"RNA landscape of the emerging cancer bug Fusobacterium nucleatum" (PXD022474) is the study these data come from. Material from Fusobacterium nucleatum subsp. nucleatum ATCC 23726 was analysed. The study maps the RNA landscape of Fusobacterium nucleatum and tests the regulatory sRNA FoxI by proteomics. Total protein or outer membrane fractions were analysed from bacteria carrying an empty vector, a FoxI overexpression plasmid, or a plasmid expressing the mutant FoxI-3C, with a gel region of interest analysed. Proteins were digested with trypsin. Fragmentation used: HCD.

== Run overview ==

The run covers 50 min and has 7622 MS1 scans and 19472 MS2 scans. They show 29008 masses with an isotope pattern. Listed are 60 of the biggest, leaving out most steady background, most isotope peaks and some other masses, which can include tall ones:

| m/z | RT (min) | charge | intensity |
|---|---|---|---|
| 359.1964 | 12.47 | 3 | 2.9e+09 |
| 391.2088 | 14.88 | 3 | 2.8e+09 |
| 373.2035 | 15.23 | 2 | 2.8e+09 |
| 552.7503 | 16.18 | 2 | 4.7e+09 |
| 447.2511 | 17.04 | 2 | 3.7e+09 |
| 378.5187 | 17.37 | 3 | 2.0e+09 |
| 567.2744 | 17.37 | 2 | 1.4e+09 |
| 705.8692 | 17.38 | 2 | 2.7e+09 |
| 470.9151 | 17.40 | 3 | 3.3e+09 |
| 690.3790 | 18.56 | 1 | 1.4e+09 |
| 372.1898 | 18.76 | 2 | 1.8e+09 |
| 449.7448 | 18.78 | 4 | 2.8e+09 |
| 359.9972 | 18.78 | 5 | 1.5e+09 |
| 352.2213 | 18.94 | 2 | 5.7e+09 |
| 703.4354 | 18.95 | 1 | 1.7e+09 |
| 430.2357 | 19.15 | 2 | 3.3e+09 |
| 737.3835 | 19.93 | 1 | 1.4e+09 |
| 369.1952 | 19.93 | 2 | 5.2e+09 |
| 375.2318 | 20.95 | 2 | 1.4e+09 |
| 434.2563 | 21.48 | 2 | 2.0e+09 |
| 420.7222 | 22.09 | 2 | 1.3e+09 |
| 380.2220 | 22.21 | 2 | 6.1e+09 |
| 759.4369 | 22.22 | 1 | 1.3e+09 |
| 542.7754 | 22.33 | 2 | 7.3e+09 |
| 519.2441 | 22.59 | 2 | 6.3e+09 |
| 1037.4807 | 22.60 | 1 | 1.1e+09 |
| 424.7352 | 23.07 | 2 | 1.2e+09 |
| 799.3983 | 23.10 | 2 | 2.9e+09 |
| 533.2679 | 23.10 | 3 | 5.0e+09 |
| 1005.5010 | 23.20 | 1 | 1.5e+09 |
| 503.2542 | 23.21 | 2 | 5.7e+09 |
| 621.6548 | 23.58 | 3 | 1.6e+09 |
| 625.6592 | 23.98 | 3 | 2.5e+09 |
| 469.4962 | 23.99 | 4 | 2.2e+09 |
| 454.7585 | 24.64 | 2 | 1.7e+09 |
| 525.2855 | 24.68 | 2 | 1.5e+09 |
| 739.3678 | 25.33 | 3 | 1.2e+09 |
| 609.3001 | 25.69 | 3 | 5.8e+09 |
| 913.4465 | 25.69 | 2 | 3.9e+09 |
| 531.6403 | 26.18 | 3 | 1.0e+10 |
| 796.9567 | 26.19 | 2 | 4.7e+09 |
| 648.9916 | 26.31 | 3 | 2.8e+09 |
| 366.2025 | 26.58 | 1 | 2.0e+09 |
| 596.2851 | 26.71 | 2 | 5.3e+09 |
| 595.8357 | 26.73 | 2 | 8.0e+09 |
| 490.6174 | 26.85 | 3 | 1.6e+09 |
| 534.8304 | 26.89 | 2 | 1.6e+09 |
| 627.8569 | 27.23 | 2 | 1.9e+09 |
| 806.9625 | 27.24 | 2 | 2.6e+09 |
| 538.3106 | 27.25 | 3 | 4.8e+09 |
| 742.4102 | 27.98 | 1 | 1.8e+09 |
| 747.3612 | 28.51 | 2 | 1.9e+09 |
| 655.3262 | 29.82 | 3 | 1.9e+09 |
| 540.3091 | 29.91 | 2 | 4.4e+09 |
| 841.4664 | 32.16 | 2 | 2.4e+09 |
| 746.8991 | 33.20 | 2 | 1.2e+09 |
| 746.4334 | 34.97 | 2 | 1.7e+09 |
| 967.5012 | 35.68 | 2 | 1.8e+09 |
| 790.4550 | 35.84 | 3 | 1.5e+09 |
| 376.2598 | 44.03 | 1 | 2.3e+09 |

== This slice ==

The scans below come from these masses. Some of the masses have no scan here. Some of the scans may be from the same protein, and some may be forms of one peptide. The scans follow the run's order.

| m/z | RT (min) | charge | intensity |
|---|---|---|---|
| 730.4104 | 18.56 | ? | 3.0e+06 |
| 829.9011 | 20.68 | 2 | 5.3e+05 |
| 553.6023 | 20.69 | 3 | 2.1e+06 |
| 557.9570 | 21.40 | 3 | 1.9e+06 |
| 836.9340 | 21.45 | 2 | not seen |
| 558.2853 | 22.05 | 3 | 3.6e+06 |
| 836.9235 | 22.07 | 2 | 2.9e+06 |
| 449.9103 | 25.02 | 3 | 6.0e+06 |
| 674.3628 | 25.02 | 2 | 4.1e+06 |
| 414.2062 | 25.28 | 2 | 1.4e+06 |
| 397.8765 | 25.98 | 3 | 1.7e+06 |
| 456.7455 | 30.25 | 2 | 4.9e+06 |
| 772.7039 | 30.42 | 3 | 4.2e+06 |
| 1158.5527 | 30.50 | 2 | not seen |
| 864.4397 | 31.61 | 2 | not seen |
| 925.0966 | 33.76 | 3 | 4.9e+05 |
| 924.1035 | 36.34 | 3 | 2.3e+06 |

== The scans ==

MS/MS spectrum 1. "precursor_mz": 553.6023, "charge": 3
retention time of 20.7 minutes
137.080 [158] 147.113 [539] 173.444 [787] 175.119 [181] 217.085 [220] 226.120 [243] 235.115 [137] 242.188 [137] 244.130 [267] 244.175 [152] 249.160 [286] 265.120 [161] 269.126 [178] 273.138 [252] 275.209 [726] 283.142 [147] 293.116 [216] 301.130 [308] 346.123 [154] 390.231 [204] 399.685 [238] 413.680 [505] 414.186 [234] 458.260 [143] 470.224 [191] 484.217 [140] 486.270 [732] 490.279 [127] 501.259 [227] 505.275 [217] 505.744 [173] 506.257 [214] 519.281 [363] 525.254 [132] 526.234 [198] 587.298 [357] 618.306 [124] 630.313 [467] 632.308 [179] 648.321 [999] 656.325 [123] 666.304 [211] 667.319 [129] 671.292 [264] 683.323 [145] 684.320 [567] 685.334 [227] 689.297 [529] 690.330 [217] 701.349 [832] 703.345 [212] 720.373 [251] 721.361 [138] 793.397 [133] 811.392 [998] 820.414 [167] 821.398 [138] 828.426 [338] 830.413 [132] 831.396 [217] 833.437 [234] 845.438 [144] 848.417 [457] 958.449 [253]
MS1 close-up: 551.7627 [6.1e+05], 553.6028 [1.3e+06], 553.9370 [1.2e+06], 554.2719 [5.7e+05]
Peak annotations: 147.113 is y1+ +K, 275.209 is y2+ +K, 390.231 is y3+ +D, 519.281 is y4+ +E, 648.321 is y5+ +E, 811.392 is y6+ +Y, 958.449 is y7+ +F, 242.188 is b2+ +KL, 458.260 is b4+ +SE, 587.298 is b5+ +E, 701.349 is b6+ +N, 848.417 is b7+ +F, 501.259 is y4-H2O+, 630.313 is y5-H2O+, 683.323 is b6-H2O+, 684.320 is b6-NH3+, 830.413 is b7-H2O+, 831.396 is b7-NH3+, 244.130 is int DK, 265.120 is int YE-CO, 293.116 is int YE, 346.123 is int SEE
Interpretation: KLSEENFYEEDKK, probability 0.99
Protein: Glycosyltransferase, group 1 family protein (HMPREF0397_0424, D5RB39)

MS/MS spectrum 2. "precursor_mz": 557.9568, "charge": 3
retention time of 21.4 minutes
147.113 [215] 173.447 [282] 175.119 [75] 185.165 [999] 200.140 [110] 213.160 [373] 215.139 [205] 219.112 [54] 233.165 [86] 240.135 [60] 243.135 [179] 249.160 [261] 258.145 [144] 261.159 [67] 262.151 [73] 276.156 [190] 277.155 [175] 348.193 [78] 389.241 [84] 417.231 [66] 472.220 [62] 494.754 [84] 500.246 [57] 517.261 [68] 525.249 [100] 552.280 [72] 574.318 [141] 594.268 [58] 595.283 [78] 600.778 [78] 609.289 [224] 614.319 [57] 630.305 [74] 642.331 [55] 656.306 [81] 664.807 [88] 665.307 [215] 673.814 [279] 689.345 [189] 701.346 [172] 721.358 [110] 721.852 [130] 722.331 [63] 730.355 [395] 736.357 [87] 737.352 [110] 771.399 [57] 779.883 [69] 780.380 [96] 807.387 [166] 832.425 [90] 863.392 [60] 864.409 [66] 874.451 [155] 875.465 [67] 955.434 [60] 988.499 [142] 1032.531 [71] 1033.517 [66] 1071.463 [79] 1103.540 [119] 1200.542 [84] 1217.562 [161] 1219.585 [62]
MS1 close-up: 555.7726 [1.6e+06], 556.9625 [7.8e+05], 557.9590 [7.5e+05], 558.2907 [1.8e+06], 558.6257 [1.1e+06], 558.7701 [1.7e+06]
Peak annotations: 147.113 is y1+ +K, 276.156 is y2+ +E, 389.241 is y3+ +L, 574.318 is y5+ +NA, 689.345 is y6+ +D, 874.451 is y8+ +GK, 988.499 is y9+ +N, 494.754 is y9++, 1103.540 is y10+ +D, 552.280 is y10++, 1217.562 is y11+ +N, 609.289 is y11++, 673.814 is y12++ +E, 730.355 is y13++ +I, 779.883 is y14++ +V, 213.160 is b2+ +IV, 258.145 is y2-H2O+, 1200.542 is y11-NH3+, 600.778 is y11-NH3++, 664.807 is y12-H2O++, 665.307 is y12-NH3++, 721.358 is y13-H2O++, 721.852 is y13-NH3++, 780.380 is b7-H2O+, 185.165 is a2+, 215.139 is int IE-CO, 243.135 is int IE
Interpretation: IVIENDNGKDNALEK, probability 0.99
Protein: Glycosyltransferase, group 1 family protein (HMPREF0397_0424, D5RB39)

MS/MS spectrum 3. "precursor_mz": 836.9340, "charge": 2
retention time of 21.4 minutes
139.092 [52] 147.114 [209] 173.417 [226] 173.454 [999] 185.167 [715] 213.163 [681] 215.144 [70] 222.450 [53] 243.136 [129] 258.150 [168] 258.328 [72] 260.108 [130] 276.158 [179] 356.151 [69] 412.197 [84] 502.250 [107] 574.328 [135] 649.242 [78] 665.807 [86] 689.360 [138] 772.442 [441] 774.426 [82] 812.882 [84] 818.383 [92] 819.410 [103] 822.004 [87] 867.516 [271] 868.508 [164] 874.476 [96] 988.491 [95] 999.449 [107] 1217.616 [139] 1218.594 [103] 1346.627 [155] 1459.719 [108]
Peak annotations: 147.114 is y1+ +K, 276.158 is y2+ +E, 574.328 is y5+ +NAL, 689.360 is y6+ +D, 874.476 is y8+ +GK, 1346.627 is y12+, 1459.719 is y13+ +I, 213.163 is b2+ +IV, 258.150 is y2-H2O+, 185.167 is a2+, 243.136 is int IE
Interpretation: IVIENDNGKDNALEK selected as M+1, probability 0.99
Protein: Glycosyltransferase, group 1 family protein (HMPREF0397_0424, D5RB39)

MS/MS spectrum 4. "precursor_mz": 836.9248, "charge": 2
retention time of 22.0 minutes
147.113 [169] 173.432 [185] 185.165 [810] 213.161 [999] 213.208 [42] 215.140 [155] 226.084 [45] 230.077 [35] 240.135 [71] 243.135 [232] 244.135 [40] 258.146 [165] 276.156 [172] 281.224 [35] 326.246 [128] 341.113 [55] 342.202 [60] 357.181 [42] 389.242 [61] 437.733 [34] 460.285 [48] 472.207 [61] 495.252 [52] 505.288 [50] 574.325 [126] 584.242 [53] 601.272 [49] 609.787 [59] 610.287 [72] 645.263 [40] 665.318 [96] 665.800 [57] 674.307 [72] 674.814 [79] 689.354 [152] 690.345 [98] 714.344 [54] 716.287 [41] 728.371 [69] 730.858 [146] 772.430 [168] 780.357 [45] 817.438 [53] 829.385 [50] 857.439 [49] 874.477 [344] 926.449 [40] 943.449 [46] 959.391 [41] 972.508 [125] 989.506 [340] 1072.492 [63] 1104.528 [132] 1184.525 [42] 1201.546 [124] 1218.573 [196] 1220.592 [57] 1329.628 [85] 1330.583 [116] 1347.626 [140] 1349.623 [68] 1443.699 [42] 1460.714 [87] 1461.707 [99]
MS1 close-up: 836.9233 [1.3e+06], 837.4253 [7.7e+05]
Compared with scan 2, this peptide measures about 0.99 Da heavier. Shared peaks include that scan's b2+, y1+, y2+, y3+, y5+ and y6+. Shifted by that mass, divided by the ion's charge: that scan's y9+ to 989.506, y9++ to 495.252, y10+ to 1104.528, y11+ to 1218.573, y11++ to 609.787.
Peak annotations: 147.113 is y1+ +K, 276.156 is y2+ +E, 389.242 is y3+ +L, 460.285 is y4+ +A, 574.325 is y5+ +N, 689.354 is y6+ +D, 817.438 is y7+ +K, 874.477 is y8+ +G, 437.733 is y8++, 989.506 is y9+ +N(deam), 495.252 is y9++, 1104.528 is y10+ +D, 1218.573 is y11+ +N, 609.787 is y11++, 1347.626 is y12+ +E, 674.307 is y12++, 1460.714 is y13+ +I, 730.858 is y13++, 213.161 is b2+ +IV, 326.246 is b3+ +I, 258.146 is y2-H2O+, 857.439 is y8-NH3+, 1201.546 is y11-NH3+, 601.272 is y11-NH3++, 1329.628 is y12-H2O+, 1330.583 is y12-NH3+, 665.318 is y12-H2O++, 665.800 is y12-NH3++, 1443.699 is y13-NH3+, 690.345 is b13-H2O++, 185.165 is a2+, 215.140 is int IE-CO, 243.135 is int IE, 342.202 is int VIE, 357.181 is int IEN, 472.207 is int IEND, 610.287 is y11++ isotope, 674.814 is y12++ isotope, 1461.707 is y13+ isotope
Interpretation: IVIENDN(deam)GKDNALEK, probability 0.99
Protein: Glycosyltransferase, group 1 family protein (HMPREF0397_0424, D5RB39)

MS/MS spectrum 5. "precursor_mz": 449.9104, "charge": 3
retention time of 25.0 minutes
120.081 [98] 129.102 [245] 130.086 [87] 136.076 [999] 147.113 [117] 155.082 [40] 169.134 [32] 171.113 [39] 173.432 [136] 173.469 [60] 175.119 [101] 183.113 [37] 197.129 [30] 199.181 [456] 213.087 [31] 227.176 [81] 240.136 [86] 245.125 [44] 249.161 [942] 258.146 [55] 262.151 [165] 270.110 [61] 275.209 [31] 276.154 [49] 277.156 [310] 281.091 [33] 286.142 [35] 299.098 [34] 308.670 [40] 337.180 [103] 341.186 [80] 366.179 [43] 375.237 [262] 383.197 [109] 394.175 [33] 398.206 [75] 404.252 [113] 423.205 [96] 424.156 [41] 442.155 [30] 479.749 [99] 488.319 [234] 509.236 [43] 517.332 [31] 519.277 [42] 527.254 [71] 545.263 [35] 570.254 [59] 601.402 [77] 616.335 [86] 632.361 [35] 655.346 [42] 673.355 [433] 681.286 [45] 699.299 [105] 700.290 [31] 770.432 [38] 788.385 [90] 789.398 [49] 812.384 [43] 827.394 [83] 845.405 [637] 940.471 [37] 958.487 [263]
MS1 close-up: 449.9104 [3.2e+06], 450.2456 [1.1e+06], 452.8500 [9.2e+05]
Peak annotations: 147.113 is y1+ +K, 276.154 is y2+ +E, 404.252 is y3+ +K, 519.277 is y4+ +D, 616.335 is y5+ +P, 308.670 is y5++, 673.355 is y6+ +G, 337.180 is y6++, 788.385 is y7+ +D, 845.405 is y8+ +G, 423.205 is y8++, 958.487 is y9+ +I, 479.749 is y9++, 277.156 is b2+ +LY, 129.102 is y1-H2O+, 130.086 is y1-NH3+, 258.146 is y2-H2O+, 655.346 is y6-H2O+, 827.394 is y8-H2O+, 940.471 is y9-H2O+, 249.161 is a2+, 155.082 is int GP, 171.113 is int IG, 199.181 is int II-CO, 213.087 is int PD, 227.176 is int II, 270.110 is int DGP, 286.142 is int IGD, 341.186 is int PDK, 398.206 is int GPDK, 136.076 is immonium Y
Interpretation: LYIIGDGPDKEK, probability 0.99
Protein: Glycosyltransferase, group 1 family protein (HMPREF0397_0424, D5RB39)

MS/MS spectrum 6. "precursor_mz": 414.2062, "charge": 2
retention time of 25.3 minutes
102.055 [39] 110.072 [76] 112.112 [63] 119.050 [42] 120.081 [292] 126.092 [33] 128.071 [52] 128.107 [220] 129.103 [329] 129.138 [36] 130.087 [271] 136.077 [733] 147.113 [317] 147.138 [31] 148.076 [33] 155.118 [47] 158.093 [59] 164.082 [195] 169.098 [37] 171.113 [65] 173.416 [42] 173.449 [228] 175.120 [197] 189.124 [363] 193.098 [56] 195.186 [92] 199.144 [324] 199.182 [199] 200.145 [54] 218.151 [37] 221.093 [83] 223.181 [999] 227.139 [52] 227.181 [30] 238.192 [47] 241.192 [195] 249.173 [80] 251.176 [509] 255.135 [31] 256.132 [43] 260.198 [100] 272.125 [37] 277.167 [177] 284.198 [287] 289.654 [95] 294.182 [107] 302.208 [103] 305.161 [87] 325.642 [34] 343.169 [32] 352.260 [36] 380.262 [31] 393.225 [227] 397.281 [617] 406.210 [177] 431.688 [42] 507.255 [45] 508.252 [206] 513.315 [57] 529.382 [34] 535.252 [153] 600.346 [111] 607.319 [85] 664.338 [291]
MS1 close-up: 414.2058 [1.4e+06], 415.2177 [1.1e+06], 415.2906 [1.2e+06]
Peak annotations: 175.120 is y1+ +R, 393.225 is y3+ +AF, 508.252 is y4+ +D, 607.319 is y5+ +V, 664.338 is y6+ +G, 221.093 is b2+ +YG, 158.093 is y1-NH3+, 305.161 is y2-NH3+, 193.098 is a2+, 272.125 is int GVD, 120.081 is immonium F, 136.077 is immonium Y
Interpretation: YGVDAFR, probability 0.98
Protein: Methionine--tRNA ligase (metG, Q8RE57)

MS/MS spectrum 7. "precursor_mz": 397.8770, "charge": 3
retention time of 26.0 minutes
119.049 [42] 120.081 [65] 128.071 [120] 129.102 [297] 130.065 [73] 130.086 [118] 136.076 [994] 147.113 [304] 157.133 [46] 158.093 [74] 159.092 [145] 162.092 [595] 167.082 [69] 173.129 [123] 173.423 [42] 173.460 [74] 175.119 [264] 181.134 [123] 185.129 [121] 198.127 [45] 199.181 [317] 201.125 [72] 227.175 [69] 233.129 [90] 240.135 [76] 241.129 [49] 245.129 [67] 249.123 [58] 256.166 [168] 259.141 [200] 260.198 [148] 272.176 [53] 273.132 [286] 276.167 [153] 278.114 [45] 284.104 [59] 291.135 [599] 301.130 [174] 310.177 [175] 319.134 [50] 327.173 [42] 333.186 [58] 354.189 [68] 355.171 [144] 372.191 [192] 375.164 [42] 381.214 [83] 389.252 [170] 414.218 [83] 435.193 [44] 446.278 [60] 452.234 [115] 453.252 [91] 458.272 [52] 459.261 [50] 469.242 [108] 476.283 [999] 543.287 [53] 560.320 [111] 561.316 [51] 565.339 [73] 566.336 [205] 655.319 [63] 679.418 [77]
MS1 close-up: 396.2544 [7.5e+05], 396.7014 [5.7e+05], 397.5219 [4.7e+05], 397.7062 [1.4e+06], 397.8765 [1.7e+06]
Peak annotations: 147.113 is y1+ +K, 260.198 is y2+ +L, 446.278 is y3+ +W, 560.320 is y4+ +N, 372.191 is b3+ +KEN, 469.242 is b4+ +P, 129.102 is y1-H2O+, 130.086 is y1-NH3+, 240.135 is b2-H2O+, 414.218 is int NWL, 136.076 is immonium Y, 159.092 is immonium W
Interpretation: KENPYNWLK, probability 0.99
Protein: Glycosyltransferase, group 1 family protein (HMPREF0397_0424, D5RB39)

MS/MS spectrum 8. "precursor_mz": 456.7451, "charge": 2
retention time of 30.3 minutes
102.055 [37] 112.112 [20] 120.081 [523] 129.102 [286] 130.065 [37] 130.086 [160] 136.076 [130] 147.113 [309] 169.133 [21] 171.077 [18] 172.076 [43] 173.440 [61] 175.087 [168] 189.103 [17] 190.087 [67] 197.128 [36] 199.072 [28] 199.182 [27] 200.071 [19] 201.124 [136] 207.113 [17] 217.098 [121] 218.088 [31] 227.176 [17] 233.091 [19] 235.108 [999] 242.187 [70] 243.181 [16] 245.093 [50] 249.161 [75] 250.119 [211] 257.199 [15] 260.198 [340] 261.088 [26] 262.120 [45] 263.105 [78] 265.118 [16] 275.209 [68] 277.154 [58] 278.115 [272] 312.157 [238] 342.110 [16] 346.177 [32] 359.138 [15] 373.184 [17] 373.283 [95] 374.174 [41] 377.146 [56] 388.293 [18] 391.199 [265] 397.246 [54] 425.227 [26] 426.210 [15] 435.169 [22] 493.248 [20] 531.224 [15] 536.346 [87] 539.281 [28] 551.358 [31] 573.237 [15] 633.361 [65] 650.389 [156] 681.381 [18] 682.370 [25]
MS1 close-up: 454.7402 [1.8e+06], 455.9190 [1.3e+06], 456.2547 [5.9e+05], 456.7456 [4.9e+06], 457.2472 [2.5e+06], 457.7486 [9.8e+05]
Peak annotations: 147.113 is y1+ +K, 260.198 is y2+ +L, 373.283 is y3+ +I, 536.346 is y4+ +Y, 650.389 is y5+ +N, 263.105 is b2+ +DF, 377.146 is b3+ +N, 129.102 is y1-H2O+, 130.086 is y1-NH3+, 242.187 is y2-H2O+, 633.361 is y5-NH3+, 245.093 is b2-H2O+, 359.138 is b3-H2O+, 235.108 is a2+, 199.182 is int IL-CO, 227.176 is int IL, 249.161 is int YI-CO, 250.119 is int NY-CO, 262.120 is int FN, 277.154 is int YI, 278.115 is int NY, 391.199 is int NYI, 120.081 is immonium F, 136.076 is immonium Y
Interpretation: DFNYILK, probability 0.98
Protein: Glycosyltransferase, group 1 family protein (HMPREF0397_0424, D5RB39)

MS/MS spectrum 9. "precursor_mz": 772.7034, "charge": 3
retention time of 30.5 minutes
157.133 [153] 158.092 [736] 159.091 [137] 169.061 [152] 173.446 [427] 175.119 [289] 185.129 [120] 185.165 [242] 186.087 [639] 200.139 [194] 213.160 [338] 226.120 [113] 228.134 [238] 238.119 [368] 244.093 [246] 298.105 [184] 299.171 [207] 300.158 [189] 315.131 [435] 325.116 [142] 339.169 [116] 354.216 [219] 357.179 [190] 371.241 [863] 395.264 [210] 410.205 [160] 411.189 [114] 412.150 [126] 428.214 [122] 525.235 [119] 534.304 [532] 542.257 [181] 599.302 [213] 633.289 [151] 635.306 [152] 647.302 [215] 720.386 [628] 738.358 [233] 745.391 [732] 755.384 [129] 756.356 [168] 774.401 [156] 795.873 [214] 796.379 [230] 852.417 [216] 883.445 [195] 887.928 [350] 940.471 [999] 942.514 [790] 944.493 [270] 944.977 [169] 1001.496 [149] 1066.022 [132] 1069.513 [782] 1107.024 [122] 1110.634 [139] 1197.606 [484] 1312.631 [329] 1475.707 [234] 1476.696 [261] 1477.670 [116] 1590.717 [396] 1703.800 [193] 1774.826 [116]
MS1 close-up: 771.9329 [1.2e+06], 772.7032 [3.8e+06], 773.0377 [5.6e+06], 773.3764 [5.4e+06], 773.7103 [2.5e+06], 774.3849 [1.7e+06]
Peak annotations: 175.119 is y1+ +R, 371.241 is y3+ +PV, 534.304 is y4+ +Y, 720.386 is y5+ +W, 883.445 is y6+ +Y, 940.471 is y7+ +G, 1069.513 is y8+ +E, 1197.606 is y9+ +K, 599.302 is y9++, 1312.631 is y10+ +D, 1475.707 is y11+ +Y, 738.358 is y11++, 1590.717 is y12+ +D, 795.873 is y12++, 1703.800 is y13+ +L, 852.417 is y13++, 1774.826 is y14+ +A, 887.928 is y14++, 1001.496 is y16++ +NL, 1066.022 is y17++ +E, 186.087 is b2+ +NA, 315.131 is b3+ +E, 542.257 is b5+ +NL, 354.216 is y3-NH3+, 169.061 is b2-NH3+, 298.105 is b3-NH3+, 412.150 is b4-NH3+, 525.235 is b5-NH3+, 158.092 is a2+, 157.133 is int LA-CO, 185.129 is int LA, 200.139 is int NL-CO, 228.134 is int NL, 244.093 is int EN, 299.171 is int NLA, 300.158 is int ALD, 339.169 is int ENL-H2O, 357.179 is int ENL, 428.214 is int AENL, 159.091 is immonium W, 796.379 is y12++ isotope
Interpretation: NAENLALDYDKEGYWYPVR, probability 0.99
Protein: ABC transporter, solute-binding protein (HMPREF0397_0121, D5RA86)

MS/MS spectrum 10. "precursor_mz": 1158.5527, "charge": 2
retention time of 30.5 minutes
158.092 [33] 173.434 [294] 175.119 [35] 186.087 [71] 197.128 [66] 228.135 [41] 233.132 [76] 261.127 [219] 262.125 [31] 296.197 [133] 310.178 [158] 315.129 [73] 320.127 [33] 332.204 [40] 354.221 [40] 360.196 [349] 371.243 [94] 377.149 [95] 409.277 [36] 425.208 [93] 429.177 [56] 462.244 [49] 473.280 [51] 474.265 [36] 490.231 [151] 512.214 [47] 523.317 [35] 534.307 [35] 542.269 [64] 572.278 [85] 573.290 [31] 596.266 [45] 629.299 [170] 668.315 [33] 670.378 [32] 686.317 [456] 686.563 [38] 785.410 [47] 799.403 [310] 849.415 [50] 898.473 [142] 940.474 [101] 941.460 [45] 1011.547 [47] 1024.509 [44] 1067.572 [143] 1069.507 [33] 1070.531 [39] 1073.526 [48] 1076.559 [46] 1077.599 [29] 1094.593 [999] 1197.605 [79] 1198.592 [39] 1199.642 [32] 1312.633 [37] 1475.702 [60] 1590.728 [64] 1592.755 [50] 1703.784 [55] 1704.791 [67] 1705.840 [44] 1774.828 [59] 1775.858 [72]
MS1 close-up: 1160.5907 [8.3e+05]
The same neutral mass as scan 9, in a different charge state and at about the same time. Recurring here: that scan's y7+, y8+, y9+, y10+, y11+, y12+, y13+ and y14+.
Peak annotations: 175.119 is y1+ +R, 371.243 is y3+ +PV, 534.307 is y4+ +Y, 940.474 is y7+ +GYW, 1069.507 is y8+ +E, 1197.605 is y9+ +K, 1312.633 is y10+ +D, 1475.702 is y11+ +Y, 1590.728 is y12+ +D, 1703.784 is y13+ +L, 1774.828 is y14+ +A, 186.087 is b2+ +NA, 315.129 is b3+ +E, 429.177 is b4+ +N, 596.266 is b6-NH3+, 158.092 is a2+, 1704.791 is y13+ isotope
Interpretation: NAENLALDYDKEGYWYPVR, probability 0.90
Protein: ABC transporter, solute-binding protein (HMPREF0397_0121, D5RA86)

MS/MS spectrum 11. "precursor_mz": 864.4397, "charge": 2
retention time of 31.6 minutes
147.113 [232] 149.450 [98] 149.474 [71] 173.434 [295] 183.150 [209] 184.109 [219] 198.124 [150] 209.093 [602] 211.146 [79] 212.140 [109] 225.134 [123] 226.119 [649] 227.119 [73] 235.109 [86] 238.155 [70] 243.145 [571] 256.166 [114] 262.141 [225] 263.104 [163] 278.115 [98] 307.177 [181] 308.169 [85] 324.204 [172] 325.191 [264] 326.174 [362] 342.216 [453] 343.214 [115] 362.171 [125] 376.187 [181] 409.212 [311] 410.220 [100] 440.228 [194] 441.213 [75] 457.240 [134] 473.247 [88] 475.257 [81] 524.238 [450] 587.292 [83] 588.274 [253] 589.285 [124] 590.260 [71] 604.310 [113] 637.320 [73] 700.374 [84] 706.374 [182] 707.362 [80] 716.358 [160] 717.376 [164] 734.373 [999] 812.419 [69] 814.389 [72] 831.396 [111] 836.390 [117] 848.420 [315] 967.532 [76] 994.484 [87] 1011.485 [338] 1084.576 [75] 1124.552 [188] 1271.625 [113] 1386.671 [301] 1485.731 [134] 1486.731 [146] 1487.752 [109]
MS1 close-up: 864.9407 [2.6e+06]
Peak annotations: 147.113 is y1+ +K, 262.141 is y2+ +D, 409.212 is y3+ +F, 524.238 is y4+ +D, 637.320 is y5+ +I, 734.373 is y6+ +P, 848.420 is y7+ +N, 1011.485 is y8+ +Y, 1124.552 is y9+ +L, 1271.625 is y10+ +F, 1386.671 is y11+ +D, 1485.731 is y12+ +V, 243.145 is b2+ +NK, 342.216 is b3+ +V, 457.240 is b4+ +D, 604.310 is b5+ +F, 994.484 is b8+ +LYN, 716.358 is y6-H2O+, 831.396 is y7-NH3+, 225.134 is b2-H2O+, 226.119 is b2-NH3+, 324.204 is b3-H2O+, 325.191 is b3-NH3+, 587.292 is b5-NH3+, 700.374 is b6-NH3+, 183.150 is int PI-CO, 211.146 is int PI, 235.109 is int DF-CO, 263.104 is int DF, 278.115 is int YN, 326.174 is int PID, 362.171 is int VDF, 376.187 is int DFL, 475.257 is int VDFL, 1486.731 is y12+ isotope
Interpretation: NKVDFLYNPIDFDK, probability 0.99
Protein: Glycosyltransferase, group 1 family protein (HMPREF0397_0424, D5RB39)

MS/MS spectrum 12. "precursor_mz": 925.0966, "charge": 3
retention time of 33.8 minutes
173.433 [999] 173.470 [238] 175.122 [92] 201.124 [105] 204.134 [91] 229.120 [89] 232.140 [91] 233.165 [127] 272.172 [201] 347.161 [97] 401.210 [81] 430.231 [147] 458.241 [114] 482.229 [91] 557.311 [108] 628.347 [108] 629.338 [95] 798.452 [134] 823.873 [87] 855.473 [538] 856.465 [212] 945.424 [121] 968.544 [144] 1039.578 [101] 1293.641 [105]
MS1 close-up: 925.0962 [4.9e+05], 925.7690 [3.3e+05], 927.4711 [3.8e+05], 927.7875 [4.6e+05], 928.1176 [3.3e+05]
Peak annotations: nothing assigned
Interpretation: not identified

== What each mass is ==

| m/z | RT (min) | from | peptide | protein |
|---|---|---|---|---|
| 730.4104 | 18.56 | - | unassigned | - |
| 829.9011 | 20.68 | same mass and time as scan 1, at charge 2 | KLSEENFYEEDKK | Glycosyltransferase, group 1 family protein (D5RB39) |
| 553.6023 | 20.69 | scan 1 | KLSEENFYEEDKK | Glycosyltransferase, group 1 family protein (D5RB39) |
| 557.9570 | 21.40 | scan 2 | IVIENDNGKDNALEK | Glycosyltransferase, group 1 family protein (D5RB39) |
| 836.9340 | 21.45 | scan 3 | IVIENDNGKDNALEK selected as M+1 | Glycosyltransferase, group 1 family protein (D5RB39) |
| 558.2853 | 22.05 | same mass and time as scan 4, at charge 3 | IVIENDN(deam)GKDNALEK | Glycosyltransferase, group 1 family protein (D5RB39) |
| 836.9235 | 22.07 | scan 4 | IVIENDN(deam)GKDNALEK | Glycosyltransferase, group 1 family protein (D5RB39) |
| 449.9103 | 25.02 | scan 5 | LYIIGDGPDKEK | Glycosyltransferase, group 1 family protein (D5RB39) |
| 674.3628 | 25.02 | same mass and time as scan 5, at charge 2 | LYIIGDGPDKEK | Glycosyltransferase, group 1 family protein (D5RB39) |
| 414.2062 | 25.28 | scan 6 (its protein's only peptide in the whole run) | YGVDAFR | metG (rests on one peptide) |
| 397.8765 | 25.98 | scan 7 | KENPYNWLK | Glycosyltransferase, group 1 family protein (D5RB39) |
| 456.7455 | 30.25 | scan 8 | DFNYILK | Glycosyltransferase, group 1 family protein (D5RB39) |
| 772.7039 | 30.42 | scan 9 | NAENLALDYDKEGYWYPVR | ABC transporter, solute-binding protein (D5RA86) |
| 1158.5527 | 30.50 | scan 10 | NAENLALDYDKEGYWYPVR | ABC transporter, solute-binding protein (D5RA86) |
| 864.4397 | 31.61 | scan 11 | NKVDFLYNPIDFDK | Glycosyltransferase, group 1 family protein (D5RB39) |
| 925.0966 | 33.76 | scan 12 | unassigned | - |
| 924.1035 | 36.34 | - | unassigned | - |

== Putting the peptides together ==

- Scans 1, 2, 3, 4, 5, 7, 8 and 11: 6 peptides of Glycosyltransferase, group 1 family protein (HMPREF0397_0424, D5RB39). These scans cover residues 37-51, 62-68, 183-196, 199-211, 250-261 and 281-289 of its 381 residues.